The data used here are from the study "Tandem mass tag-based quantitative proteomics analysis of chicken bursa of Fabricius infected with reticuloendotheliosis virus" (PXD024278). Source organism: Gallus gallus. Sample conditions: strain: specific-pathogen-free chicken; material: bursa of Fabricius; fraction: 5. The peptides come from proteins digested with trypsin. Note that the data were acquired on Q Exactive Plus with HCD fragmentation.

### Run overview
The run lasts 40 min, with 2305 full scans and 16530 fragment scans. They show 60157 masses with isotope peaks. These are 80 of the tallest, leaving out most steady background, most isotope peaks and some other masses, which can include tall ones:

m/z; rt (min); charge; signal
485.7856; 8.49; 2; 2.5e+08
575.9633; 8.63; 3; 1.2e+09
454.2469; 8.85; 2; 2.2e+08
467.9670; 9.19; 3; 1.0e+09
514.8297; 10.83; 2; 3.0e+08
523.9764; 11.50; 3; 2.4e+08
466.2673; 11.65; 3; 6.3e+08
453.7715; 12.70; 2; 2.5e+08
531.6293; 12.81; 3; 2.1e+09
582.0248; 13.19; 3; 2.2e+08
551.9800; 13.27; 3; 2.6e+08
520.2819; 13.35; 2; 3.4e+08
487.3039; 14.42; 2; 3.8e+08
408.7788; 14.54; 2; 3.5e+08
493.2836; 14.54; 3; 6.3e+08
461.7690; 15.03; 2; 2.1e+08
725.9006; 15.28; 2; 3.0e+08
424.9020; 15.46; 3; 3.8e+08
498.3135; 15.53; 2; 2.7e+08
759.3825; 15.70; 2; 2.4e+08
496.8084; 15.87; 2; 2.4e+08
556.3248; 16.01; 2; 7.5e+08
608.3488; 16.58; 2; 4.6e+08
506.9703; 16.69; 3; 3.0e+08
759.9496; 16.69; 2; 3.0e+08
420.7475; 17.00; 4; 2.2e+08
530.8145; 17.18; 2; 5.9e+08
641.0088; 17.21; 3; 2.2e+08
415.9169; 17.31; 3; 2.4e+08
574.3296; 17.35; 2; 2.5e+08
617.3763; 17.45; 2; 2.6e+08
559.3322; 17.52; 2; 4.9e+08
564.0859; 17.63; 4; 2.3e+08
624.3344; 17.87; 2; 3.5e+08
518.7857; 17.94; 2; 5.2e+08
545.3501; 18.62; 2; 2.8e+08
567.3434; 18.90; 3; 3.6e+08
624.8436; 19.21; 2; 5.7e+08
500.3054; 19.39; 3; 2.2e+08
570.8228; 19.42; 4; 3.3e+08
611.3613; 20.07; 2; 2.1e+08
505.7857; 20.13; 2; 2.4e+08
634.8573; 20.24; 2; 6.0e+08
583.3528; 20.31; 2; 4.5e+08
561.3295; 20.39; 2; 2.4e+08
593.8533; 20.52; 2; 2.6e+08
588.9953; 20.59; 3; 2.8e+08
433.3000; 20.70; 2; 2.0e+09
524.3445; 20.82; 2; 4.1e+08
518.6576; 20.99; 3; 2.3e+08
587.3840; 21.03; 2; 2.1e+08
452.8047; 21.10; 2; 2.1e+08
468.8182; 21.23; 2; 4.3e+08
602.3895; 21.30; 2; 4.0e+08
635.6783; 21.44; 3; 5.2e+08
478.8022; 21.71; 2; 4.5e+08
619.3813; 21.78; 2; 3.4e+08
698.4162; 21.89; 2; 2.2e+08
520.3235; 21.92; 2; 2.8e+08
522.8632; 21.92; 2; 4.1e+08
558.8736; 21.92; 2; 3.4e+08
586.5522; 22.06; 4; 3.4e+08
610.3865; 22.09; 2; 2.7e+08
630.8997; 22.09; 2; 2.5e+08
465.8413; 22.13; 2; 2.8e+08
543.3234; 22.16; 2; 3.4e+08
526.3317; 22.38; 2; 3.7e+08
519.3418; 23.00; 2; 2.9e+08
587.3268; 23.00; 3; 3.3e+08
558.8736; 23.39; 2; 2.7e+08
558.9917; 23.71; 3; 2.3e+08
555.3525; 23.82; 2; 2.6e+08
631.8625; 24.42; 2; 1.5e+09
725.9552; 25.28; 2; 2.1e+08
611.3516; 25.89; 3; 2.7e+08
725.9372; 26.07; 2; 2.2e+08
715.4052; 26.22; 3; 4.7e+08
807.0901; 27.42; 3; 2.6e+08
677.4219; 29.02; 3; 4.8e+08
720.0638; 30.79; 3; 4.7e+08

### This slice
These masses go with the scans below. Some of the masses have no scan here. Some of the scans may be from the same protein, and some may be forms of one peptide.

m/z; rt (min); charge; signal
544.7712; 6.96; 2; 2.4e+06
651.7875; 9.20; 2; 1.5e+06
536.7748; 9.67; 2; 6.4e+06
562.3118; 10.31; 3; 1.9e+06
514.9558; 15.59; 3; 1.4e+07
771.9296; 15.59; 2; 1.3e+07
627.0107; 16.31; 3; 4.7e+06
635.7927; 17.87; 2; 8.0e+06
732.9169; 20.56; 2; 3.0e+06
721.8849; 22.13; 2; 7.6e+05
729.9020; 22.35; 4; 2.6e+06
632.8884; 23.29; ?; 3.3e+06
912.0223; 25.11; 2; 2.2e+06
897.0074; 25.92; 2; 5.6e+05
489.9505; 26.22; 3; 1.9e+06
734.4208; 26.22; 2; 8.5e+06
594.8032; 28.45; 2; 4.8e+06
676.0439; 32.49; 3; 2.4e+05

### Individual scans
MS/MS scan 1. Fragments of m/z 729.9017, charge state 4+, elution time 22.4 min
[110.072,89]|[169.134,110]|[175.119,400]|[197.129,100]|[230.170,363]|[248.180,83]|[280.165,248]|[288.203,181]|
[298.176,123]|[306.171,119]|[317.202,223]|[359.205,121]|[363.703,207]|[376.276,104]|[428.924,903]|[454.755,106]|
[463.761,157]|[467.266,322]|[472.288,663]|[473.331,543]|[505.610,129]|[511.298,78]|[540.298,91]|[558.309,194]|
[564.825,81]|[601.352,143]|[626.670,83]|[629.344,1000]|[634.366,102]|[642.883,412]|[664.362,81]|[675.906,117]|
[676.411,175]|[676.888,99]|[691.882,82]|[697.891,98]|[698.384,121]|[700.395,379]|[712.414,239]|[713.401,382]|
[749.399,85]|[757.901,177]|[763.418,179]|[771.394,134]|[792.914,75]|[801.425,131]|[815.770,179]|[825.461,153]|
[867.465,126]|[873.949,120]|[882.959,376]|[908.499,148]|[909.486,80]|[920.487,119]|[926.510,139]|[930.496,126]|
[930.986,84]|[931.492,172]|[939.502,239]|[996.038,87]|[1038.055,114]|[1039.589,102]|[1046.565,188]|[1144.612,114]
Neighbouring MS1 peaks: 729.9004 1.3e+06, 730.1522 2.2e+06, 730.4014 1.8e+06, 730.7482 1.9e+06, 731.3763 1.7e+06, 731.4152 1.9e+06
Call: [TMT6plex]-SPGSAPVTLIYSN[Deamidated]DK[TMT6plex]RPSDIPSR [0.99]
Matched peaks: int. PV-CO 169.134; y1 175.119; int. PV 197.129; intact tag 230.170; int. PVT-H2O 280.165; int. PVT 298.176; b1 317.202; y3 359.205; y9^3+ 428.924; y10^3+ 467.266; y4 472.288; y11^3+ 505.610; b4-H2O 540.298; b4 558.309; a5 601.352; y14^3+ 626.670; b5 629.344; y9-NH3^2+ 634.366; y9^2+ 642.883; y15^3+ 664.362; y10-NH3^2+ 691.882; y10^2+ 700.395; y11-NH3^2+ 749.399; y11^2+ 757.901; y18^3+ 763.418; y7 771.394; y12-NH3^2+ 792.914; y12^2+ 801.425; b19^3+ 815.770; b7 825.461; y22^3+ 867.465; y13-H2O^2+ 873.949; y13^2+ 882.959; b8-H2O 908.499; y8-H2O 909.486; b8 926.510; y14-H2O^2+ 930.496; y14-NH3^2+ 930.986; y14-NH3^2+ isotope 931.492; y14^2+ 939.502; y15^2+ 996.038; y16-NH3^2+ 1038.055; b9 1039.589; y16^2+ 1046.565; y18^2+ 1144.612

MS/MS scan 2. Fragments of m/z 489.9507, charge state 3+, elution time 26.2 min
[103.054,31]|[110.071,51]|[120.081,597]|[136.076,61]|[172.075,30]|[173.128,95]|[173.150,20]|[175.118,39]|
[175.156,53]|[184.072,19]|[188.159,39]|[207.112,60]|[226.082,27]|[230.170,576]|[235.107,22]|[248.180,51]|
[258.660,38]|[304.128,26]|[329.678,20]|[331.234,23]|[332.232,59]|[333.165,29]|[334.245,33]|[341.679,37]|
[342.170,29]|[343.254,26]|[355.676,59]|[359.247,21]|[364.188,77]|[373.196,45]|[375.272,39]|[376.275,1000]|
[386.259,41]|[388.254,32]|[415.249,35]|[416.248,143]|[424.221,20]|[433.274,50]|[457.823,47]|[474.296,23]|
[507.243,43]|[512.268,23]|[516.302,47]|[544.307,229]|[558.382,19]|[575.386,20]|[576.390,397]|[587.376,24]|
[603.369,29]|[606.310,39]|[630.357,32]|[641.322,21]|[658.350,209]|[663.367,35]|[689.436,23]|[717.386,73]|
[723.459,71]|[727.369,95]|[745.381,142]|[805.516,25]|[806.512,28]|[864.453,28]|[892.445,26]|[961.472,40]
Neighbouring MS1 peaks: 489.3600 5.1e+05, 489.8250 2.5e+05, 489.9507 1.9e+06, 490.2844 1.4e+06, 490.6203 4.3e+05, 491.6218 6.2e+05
Call: [TMT6plex]-WQNSFSIK[TMT6plex] [0.99]
Matched peaks: imm F 120.081; int. SF-CO 207.112; intact tag 230.170; int. SF 235.107; y1-NH3 359.247; y1 376.275; a1 388.254; b1 416.248; b2 544.307; y3-H2O 558.382; y3 576.390; a3 630.357; b3-NH3 641.322; b3 658.350; a4 717.386; y4 723.459; b4-H2O 727.369; b4 745.381; a5 864.453; b5 892.445; b6-H2O 961.472

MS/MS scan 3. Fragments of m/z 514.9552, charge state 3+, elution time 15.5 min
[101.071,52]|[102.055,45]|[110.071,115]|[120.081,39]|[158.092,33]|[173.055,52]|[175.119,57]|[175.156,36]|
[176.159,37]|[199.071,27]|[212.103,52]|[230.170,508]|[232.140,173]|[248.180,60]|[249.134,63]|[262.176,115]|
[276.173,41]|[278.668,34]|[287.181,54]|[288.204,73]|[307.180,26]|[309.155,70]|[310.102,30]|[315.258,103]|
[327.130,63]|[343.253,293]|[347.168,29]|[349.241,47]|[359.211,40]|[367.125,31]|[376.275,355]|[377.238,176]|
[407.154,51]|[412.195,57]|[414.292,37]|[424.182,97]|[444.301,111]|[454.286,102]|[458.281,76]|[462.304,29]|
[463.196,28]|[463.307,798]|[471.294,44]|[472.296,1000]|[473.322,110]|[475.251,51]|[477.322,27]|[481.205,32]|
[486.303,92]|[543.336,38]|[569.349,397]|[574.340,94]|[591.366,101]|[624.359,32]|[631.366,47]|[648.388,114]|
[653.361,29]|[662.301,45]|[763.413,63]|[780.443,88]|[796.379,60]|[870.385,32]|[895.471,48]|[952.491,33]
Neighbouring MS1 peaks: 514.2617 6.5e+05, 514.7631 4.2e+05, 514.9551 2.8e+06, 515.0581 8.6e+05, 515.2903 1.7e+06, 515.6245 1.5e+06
Call: [TMT6plex]-IEPPNDGQSK[TMT6plex] [0.99]
Matched peaks: imm Q 101.071; imm E 102.055; int. DG 173.055; int. PN 212.103; intact tag 230.170; y3-H2O^2+ 287.181; int. PPN 309.155; a1 315.258; int. PND 327.130; b1 343.253; y1 376.275; int. PPND 424.182; a2 444.301; b2-H2O 454.286; y2 463.307; b2 472.296; int. PPNDG 481.205; b3 569.349; y3-NH3 574.340; y3 591.366; y4-NH3 631.366; y4 648.388; y5 763.413; b5 780.443; b6 895.471; b7 952.491

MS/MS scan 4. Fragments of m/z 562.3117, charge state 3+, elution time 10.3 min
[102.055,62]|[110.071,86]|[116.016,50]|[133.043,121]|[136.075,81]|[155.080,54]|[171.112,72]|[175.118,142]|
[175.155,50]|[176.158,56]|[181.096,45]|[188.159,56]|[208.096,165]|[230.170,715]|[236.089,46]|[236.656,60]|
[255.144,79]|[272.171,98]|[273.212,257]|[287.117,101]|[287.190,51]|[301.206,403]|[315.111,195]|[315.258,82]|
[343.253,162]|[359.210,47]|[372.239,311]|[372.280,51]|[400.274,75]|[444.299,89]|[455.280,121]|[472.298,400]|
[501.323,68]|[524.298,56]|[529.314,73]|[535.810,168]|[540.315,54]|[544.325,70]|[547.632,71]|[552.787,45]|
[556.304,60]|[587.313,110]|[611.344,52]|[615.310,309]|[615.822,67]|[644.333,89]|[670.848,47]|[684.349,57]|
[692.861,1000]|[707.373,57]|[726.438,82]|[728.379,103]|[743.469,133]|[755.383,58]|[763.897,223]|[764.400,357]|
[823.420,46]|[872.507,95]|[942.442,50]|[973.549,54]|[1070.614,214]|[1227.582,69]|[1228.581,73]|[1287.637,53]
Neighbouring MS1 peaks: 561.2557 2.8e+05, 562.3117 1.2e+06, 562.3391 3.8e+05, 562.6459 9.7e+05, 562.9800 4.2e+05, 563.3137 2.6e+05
Call: [TMT6plex]-APGC[Carbamidomethyl]PTEGGK[TMT6plex]PR [0.99]
Matched peaks: imm E 102.055; imm C(cam) 133.043; int. PG 155.080; y1 175.118; intact tag 230.170; y2-NH3 255.144; y2 272.171; a1 273.212; b1 301.206; int. PGC[Carbamidomethyl] 315.111; y5^2+ 372.239; b3 455.280; y8^2+ 535.810; p-H2O^3+ 556.304; a4 587.313; b4 615.310; y9^2+ 615.822; y10^2+ 644.333; y11-NH3^2+ 684.349; y11^2+ 692.861; b10^2+ 707.373; y5-NH3 726.438; y5 743.469; y6 872.507; b7 942.442; y7 973.549; y8 1070.614

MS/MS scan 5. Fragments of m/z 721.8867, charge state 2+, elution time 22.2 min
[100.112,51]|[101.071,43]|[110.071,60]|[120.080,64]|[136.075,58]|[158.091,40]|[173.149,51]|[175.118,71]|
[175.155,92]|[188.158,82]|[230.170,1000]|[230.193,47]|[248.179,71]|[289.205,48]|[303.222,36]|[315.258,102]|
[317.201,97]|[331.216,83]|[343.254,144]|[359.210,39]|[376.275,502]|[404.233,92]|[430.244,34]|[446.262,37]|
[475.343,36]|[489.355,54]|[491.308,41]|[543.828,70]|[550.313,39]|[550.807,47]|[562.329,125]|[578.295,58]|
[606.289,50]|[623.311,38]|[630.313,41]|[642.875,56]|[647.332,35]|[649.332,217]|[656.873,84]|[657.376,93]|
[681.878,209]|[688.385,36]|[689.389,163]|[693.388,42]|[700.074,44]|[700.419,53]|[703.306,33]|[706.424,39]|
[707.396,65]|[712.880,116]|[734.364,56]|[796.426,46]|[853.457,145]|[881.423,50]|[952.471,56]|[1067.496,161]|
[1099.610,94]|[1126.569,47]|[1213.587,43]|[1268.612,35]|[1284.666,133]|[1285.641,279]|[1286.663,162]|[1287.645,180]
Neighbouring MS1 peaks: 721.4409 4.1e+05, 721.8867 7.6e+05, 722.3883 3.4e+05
Call: [TMT6plex]-SSWGSFADK[TMT6plex] [0.99]
Matched peaks: imm F 120.080; intact tag 230.170; a1 289.205; b1 317.201; y1 376.275; b2 404.233; b4 647.332; p-H2O^2+ 712.880; b5 734.364; y6 853.457; b6 881.423; b7 952.471; b8 1067.496; y8 1126.569

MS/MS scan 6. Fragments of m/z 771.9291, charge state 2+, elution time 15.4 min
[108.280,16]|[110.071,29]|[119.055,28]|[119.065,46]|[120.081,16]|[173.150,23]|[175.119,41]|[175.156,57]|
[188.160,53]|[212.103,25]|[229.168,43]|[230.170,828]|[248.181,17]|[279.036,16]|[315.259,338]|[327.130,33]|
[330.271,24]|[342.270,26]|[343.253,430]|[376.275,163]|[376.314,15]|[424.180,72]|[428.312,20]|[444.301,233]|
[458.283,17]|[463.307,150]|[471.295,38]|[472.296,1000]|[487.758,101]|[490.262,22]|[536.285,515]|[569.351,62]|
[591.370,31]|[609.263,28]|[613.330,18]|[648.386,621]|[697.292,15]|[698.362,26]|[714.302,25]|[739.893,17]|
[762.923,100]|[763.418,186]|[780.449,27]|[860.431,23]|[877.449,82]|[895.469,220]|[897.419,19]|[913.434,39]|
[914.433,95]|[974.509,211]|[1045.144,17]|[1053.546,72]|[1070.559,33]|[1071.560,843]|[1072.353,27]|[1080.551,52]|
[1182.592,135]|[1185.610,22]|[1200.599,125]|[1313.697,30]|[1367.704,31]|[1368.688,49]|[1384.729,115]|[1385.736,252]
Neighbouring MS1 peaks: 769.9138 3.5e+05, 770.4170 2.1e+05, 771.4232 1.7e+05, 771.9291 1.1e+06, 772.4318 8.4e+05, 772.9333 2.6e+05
Same neutral mass as scan 3, at another charge and at about the same time. Shared peaks include that scan's b3, b5, b6, y1, y2, y3, y4 and y5.
Call: [TMT6plex]-IEPPNDGQSK[TMT6plex] [0.99]
Matched peaks: int. PN 212.103; intact tag 230.170; a1 315.259; int. PND 327.130; b1 343.253; y1 376.275; int. PPND 424.180; a2 444.301; y2 463.307; b2 472.296; y7^2+ 487.758; y8^2+ 536.285; b3 569.351; y3 591.370; int. PPNDGQ 609.263; y4 648.386; p-H2O^2+ 762.923; y5 763.418; b5 780.449; y6-NH3 860.431; y6 877.449; b6 895.469; y7 974.509; y8-H2O 1053.546; y8 1071.560; b8 1080.551; y9-H2O 1182.592; y9 1200.599

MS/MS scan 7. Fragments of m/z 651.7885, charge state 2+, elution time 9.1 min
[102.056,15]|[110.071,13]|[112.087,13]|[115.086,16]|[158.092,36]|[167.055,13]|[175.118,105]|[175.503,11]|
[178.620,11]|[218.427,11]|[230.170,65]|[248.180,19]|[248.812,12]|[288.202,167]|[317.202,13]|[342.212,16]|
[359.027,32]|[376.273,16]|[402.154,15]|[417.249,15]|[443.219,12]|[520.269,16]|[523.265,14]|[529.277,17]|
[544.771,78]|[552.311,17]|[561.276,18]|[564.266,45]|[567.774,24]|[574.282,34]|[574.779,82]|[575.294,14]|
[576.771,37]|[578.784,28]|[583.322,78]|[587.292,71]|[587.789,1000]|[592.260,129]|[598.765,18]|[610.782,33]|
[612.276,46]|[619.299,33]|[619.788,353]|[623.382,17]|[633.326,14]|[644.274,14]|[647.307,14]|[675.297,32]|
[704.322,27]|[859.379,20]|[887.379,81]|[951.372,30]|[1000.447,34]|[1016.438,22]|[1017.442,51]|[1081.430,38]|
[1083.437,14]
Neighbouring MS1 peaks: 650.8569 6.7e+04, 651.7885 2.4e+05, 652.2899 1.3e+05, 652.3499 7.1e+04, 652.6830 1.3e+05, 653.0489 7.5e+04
Call: [TMT6plex]-SC[Carbamidomethyl]DM[Oxidation]M[Oxidation]ELR [0.99]
Matched peaks: imm E 102.056; imm R-NH3 112.087; y1-NH3 158.092; y1 175.118; intact tag 230.170; y2 288.202; b1 317.202; y3 417.249; a3 564.266; b3 592.260; p-CH4SO^2+ 619.788; b4-CH4SO 675.297; b6-CH4SO 951.372

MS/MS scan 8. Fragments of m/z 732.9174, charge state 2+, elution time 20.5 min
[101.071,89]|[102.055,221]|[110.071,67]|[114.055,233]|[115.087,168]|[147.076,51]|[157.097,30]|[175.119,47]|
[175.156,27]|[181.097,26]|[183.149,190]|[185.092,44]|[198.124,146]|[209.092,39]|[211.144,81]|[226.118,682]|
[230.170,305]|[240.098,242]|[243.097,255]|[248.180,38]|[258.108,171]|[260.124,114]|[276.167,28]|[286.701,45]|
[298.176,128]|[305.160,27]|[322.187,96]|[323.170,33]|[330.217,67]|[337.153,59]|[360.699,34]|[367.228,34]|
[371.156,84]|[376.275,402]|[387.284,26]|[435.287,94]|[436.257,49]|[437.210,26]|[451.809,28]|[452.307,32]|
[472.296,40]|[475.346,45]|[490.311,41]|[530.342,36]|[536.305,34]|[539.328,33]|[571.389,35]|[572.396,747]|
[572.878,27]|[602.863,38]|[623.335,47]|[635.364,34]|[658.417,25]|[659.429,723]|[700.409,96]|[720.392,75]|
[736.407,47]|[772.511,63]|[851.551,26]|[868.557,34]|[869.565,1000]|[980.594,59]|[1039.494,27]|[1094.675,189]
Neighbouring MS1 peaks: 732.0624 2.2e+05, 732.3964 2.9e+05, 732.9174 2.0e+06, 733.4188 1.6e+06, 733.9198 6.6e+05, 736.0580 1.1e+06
Call: [Acetyl]-AEQPQPISPVK[TMT6plex] [0.99]
Matched peaks: imm Q 101.071; imm E 102.055; b1 114.055; int. SP-CO 157.097; int. PI-CO 183.149; int. SP 185.092; int. QP-CO 198.124; int. PI 211.144; int. QP 226.118; intact tag 230.170; int. EQ-H2O 240.098; b2 243.097; int. EQ 258.108; int. PIS 298.176; int. PQP 323.170; b3 371.156; y1 376.275; y6^2+ 435.287; int. PQPI 436.257; y2 475.346; y7-H2O^2+ 490.311; y8-NH3^2+ 539.328; y3 572.396; y9-H2O^2+ 602.863; y4 659.429; y5 772.511; y6-H2O 851.551; y6 869.565; y7-NH3 980.594; y8 1094.675

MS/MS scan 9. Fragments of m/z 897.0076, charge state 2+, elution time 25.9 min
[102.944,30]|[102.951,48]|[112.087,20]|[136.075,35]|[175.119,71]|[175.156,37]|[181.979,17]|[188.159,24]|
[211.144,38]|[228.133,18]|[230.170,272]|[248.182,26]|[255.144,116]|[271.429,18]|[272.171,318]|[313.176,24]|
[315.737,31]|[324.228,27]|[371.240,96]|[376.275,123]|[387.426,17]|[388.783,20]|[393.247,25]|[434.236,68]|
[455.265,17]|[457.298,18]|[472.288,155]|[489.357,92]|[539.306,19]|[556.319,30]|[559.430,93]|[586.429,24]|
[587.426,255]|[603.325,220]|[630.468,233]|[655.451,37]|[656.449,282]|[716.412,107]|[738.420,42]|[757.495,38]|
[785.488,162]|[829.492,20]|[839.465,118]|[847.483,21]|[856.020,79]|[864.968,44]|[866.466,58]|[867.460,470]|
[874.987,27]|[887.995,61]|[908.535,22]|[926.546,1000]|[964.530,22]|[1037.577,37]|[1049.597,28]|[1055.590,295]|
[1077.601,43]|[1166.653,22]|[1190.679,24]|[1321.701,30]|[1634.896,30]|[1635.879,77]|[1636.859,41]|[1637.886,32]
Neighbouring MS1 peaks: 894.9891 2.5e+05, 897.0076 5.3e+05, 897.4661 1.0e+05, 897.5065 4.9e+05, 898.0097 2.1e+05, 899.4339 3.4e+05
Call: [TMT6plex]-K[TMT6plex]C[Trioxidation]EPIIMTVPR [0.90]
Matched peaks: imm R-NH3 112.087; y1 175.119; int. PI 211.144; intact tag 230.170; y2-NH3 255.144; y2 272.171; int. PII 324.228; y3 371.240; y4-NH3 455.265; y4 472.288; b5^2+ 539.306; int. PIIMT 556.319; a1 559.430; b1 587.426; y5 603.325; y6 716.412; b2 738.420; y7 829.492; a3 839.465; b3 867.460; p-H2O^2+ 887.995; y8-H2O 908.535; y8 926.546; b4 964.530; y9-H2O 1037.577; a5 1049.597; y9 1055.590; b5 1077.601; b6 1190.679; b7 1321.701

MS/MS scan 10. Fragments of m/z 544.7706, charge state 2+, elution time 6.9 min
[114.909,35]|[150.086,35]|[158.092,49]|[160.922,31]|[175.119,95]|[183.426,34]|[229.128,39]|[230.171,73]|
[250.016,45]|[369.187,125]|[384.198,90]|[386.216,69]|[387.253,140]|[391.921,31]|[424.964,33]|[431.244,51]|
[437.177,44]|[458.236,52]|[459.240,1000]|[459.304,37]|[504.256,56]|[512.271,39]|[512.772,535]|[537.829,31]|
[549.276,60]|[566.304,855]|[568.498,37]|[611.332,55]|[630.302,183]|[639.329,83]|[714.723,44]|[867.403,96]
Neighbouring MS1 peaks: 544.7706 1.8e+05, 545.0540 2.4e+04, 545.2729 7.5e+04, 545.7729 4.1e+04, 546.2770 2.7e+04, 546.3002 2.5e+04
Call: [TMT6plex]-GGDPM[Oxidation]PNR [0.85]
Matched peaks: y1-NH3 158.092; y1 175.119; intact tag 230.171; y3-NH3 369.187; y3 386.216; a3 431.244; b3 459.240; p-CH4SO^2+ 512.772; y5-CH4SO 566.304; y5 630.302; b5-CH4SO 639.329

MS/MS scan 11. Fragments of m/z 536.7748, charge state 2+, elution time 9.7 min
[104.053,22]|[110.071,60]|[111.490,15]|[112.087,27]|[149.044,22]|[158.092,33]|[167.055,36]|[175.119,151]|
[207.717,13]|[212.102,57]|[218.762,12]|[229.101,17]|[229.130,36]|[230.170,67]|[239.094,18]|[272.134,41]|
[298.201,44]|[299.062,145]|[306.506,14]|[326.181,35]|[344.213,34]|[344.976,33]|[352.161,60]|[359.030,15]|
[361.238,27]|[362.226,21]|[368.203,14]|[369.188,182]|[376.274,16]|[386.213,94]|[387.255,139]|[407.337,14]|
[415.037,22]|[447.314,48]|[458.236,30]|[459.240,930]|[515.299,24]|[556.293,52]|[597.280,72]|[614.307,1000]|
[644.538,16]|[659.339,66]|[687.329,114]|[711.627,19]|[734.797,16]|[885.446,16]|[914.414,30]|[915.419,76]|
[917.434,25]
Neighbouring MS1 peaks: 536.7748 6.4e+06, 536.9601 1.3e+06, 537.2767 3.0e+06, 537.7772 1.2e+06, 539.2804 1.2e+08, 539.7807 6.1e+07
Against scan 10, this peptide measures about 15.99 Da lighter. Shared peaks include that scan's b3, y1 and y3. Moved by the same mass: scan 10's y5 to 614.307.
Call: [TMT6plex]-GGDPMPNR [0.99]
Matched peaks: imm M 104.053; imm R-NH3 112.087; y1-NH3 158.092; y1 175.119; int. PN 212.102; int. PM 229.101; intact tag 230.170; y2-NH3 272.134; b2 344.213; y3-H2O 368.203; y3-NH3 369.188; y3 386.213; b3 459.240; b4 556.293; y5-NH3 597.280; y5 614.307; a5 659.339; b5 687.329

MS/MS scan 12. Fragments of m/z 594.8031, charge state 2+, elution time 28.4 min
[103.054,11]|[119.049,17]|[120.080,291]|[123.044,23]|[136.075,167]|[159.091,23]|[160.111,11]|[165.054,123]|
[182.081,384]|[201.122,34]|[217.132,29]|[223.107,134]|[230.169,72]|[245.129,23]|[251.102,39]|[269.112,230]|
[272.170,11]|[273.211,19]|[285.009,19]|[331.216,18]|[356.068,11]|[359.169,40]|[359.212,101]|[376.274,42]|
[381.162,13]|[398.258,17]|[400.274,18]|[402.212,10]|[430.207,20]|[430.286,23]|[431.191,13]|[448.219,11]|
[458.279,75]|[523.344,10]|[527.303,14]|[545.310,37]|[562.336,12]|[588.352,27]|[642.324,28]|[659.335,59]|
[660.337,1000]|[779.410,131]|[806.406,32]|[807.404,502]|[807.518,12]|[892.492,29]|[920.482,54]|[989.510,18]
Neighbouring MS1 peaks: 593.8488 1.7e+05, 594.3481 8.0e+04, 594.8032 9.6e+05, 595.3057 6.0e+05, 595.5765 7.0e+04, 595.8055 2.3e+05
Call: [TMT6plex]-EVSDFISY [0.99]
Matched peaks: imm F 120.080; imm Y 136.075; y1 182.081; int. IS 201.122; intact tag 230.169; y2-H2O 251.102; y2 269.112; a1 331.216; b1 359.212; a2 430.286; b2 458.279; b3-H2O 527.303; b3 545.310; b4-H2O 642.324; b4 660.337; a5 779.410; b5 807.404; a6 892.492; b6 920.482; b7-H2O 989.510

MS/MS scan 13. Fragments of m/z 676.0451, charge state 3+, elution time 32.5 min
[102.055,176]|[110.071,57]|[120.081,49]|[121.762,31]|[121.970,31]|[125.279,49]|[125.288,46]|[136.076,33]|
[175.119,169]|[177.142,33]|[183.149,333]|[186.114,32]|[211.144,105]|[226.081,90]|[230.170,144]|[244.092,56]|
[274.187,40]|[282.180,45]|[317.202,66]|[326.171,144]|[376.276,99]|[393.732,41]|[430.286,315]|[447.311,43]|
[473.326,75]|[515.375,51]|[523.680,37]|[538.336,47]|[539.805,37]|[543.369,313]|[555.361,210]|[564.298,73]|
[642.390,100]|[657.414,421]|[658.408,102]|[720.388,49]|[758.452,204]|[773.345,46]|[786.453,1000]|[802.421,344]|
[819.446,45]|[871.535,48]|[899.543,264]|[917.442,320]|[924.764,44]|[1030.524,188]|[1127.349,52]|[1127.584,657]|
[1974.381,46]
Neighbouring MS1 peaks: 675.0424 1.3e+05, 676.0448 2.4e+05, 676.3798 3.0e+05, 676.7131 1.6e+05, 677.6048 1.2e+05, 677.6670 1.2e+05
Call: [TMT6plex]-SLLNELPLDC[Carbamidomethyl]SPALVR [0.99]
Matched peaks: imm E 102.055; y1 175.119; int. LP-CO 183.149; int. LP 211.144; int. NE-H2O 226.081; intact tag 230.170; int. NE 244.092; y2 274.187; int. PAL 282.180; b1 317.202; int. PLD 326.171; b2 430.286; a3 515.375; y5-NH3 538.336; b3 543.369; y5 555.361; y10^2+ 564.298; y6 642.390; b4 657.414; b5 786.453; y7 802.421; b6 899.543; y8 917.442; y9 1030.524; y10 1127.584

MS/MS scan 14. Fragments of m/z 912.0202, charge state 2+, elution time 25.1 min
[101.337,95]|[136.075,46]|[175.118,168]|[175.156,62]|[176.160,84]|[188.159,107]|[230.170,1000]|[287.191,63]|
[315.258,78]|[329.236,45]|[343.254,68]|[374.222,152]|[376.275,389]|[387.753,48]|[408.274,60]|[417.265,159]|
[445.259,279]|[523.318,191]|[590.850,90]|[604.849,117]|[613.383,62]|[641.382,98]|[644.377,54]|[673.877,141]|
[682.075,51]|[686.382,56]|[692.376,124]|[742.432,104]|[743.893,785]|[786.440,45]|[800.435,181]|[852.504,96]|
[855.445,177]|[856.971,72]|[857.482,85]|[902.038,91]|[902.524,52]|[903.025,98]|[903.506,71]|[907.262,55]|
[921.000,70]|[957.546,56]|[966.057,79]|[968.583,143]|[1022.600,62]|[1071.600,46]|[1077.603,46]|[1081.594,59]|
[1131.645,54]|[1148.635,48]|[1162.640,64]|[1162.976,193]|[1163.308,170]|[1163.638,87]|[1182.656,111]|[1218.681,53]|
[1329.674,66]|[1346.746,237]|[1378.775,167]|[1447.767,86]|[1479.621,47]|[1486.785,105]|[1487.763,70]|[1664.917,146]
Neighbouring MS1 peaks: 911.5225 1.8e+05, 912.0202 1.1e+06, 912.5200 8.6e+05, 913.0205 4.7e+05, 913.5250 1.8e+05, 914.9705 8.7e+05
Call: [TMT6plex]-GSAPVTLIYSNDK[TMT6plex] [0.99]
Matched peaks: imm Y 136.075; intact tag 230.170; b1 287.191; b2 374.222; y1 376.275; a3 417.265; b3 445.259; a5 613.383; b5 641.382; y4 692.376; b6 742.432; y5 855.445; p-H2O^2+ 903.025; p-NH3^2+ 903.506; b8 968.583; y7 1081.594; b9 1131.645; y8 1182.656; b10 1218.681; y10 1378.775; b12 1447.767

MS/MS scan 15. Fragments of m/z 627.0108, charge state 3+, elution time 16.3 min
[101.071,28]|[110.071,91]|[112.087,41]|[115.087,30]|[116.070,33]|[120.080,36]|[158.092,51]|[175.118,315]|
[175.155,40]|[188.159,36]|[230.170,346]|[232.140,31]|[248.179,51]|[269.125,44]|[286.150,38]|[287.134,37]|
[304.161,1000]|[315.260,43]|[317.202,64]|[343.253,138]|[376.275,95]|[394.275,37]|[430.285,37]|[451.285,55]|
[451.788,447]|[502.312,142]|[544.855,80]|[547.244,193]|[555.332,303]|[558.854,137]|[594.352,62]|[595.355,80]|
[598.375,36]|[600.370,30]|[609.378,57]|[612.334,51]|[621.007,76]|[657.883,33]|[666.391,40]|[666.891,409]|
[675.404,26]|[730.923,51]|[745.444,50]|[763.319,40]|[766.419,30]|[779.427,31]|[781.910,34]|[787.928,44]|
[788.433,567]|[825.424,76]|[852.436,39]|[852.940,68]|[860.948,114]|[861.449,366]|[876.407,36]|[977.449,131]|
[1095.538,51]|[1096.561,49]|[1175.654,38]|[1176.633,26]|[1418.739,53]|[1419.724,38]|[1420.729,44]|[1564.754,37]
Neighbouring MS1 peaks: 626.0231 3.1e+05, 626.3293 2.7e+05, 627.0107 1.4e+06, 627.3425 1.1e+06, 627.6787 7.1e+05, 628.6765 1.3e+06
Call: [TMT6plex]-SIK[TMT6plex]DTITN[Deamidated]QDER [0.99]
Matched peaks: imm Q 101.071; imm R-NH3 112.087; y1-NH3 158.092; y1 175.118; intact tag 230.170; y2-H2O 286.150; y2-NH3 287.134; y2 304.161; b1 317.202; b3^2+ 394.275; b2 430.285; b4^2+ 451.788; b5^2+ 502.312; y4 547.244; b6^2+ 558.854; b7-H2O^2+ 600.370; b7^2+ 609.378; p-H2O^3+ 621.007; b8-H2O^2+ 657.883; b8^2+ 666.891; b9^2+ 730.923; y6 763.319; b10-H2O^2+ 779.427; y11^2+ 781.910; b10^2+ 788.433; y7 876.407; y8 977.449

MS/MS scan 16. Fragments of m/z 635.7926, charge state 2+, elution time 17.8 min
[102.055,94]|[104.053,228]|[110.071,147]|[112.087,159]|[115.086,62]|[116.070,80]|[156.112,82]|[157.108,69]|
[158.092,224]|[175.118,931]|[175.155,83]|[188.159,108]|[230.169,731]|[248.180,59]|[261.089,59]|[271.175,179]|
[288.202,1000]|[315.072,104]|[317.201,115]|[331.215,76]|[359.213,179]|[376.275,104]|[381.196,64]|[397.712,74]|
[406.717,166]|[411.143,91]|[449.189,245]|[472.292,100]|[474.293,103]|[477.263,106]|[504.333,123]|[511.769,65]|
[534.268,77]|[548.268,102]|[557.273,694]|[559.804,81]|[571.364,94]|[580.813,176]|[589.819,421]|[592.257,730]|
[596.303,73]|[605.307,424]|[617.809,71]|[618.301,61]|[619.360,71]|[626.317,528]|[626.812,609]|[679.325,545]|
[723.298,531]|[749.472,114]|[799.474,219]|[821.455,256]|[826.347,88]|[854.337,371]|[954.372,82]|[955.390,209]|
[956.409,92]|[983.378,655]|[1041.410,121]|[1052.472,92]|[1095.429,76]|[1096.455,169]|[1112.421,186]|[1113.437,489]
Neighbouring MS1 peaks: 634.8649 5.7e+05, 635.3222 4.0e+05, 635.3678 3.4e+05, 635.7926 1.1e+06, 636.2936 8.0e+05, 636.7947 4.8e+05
Against scan 7, the neutral mass is about 31.99 Da lighter. Recurring here: scan 7's b1, b3, y1 and y2.
Call: [TMT6plex]-SC[Carbamidomethyl]DMMELR [0.99]
Matched peaks: imm E 102.055; imm M 104.053; imm R-NH3 112.087; y1-H2O 157.108; y1-NH3 158.092; y1 175.118; intact tag 230.169; y2-NH3 271.175; y2 288.202; b1 317.201; b3 592.257; y5 679.325; b4 723.298; a5 826.347; b5 854.337; y7 954.372; a6 955.390; b6 983.378; b7 1096.455

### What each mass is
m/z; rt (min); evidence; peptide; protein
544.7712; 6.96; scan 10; [TMT6plex]-GGDPM[Oxidation]PNR; CCAR1
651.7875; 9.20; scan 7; [TMT6plex]-SC[Carbamidomethyl]DM[Oxidation]M[Oxidation]ELR; CCAR1
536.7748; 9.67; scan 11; [TMT6plex]-GGDPMPNR; CCAR1
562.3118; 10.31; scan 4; [TMT6plex]-APGC[Carbamidomethyl]PTEGGK[TMT6plex]PR; CORO1C
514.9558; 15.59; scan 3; [TMT6plex]-IEPPNDGQSK[TMT6plex]; HSPA4L
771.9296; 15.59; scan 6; [TMT6plex]-IEPPNDGQSK[TMT6plex]; HSPA4L
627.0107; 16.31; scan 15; [TMT6plex]-SIK[TMT6plex]DTITN[Deamidated]QDER; CORO1C
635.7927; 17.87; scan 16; [TMT6plex]-SC[Carbamidomethyl]DMMELR; CCAR1
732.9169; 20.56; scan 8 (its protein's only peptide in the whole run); [Acetyl]-AEQPQPISPVK[TMT6plex]; SLC25A20 (rests on one peptide)
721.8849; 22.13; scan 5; [TMT6plex]-SSWGSFADK[TMT6plex]; ATL1
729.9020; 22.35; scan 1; [TMT6plex]-SPGSAPVTLIYSN[Deamidated]DK[TMT6plex]RPSDIPSR; Ig-like domain-containing protein (A0A8V1A3B5)
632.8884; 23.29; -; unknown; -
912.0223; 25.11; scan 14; [TMT6plex]-GSAPVTLIYSNDK[TMT6plex]; Ig-like domain-containing protein (A0A8V1A3B5)
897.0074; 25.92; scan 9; [TMT6plex]-K[TMT6plex]C[Trioxidation]EPIIMTVPR; CORO1C
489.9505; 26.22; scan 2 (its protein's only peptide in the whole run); [TMT6plex]-WQNSFSIK[TMT6plex]; UBE2V1 (rests on one peptide)
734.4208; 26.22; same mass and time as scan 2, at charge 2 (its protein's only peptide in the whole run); [TMT6plex]-WQNSFSIK[TMT6plex]; UBE2V1 (rests on one peptide)
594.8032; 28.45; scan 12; [TMT6plex]-EVSDFISY; PDIA3
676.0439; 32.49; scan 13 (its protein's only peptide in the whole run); [TMT6plex]-SLLNELPLDC[Carbamidomethyl]SPALVR; CGTHBA (rests on one peptide)

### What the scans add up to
- Scans 1 and 14: 2 peptides of Ig-like domain-containing protein (A0A8V1A3B5). These scans cover residues 81-103 of its 192 residues.
- Scans 4, 9 and 15: 3 peptides of Coronin (CORO1C, A0A8V0ZR80). These scans cover residues 166-177, 707-717 and 815-826 of its 839 residues.
- Scans 7, 10, 11 and 16: 2 peptides of Cell division cycle and apoptosis regulator protein 1 (CCAR1, A0A8V0ZTK7). These scans cover residues 308-315 and 376-383 of its 1163 residues.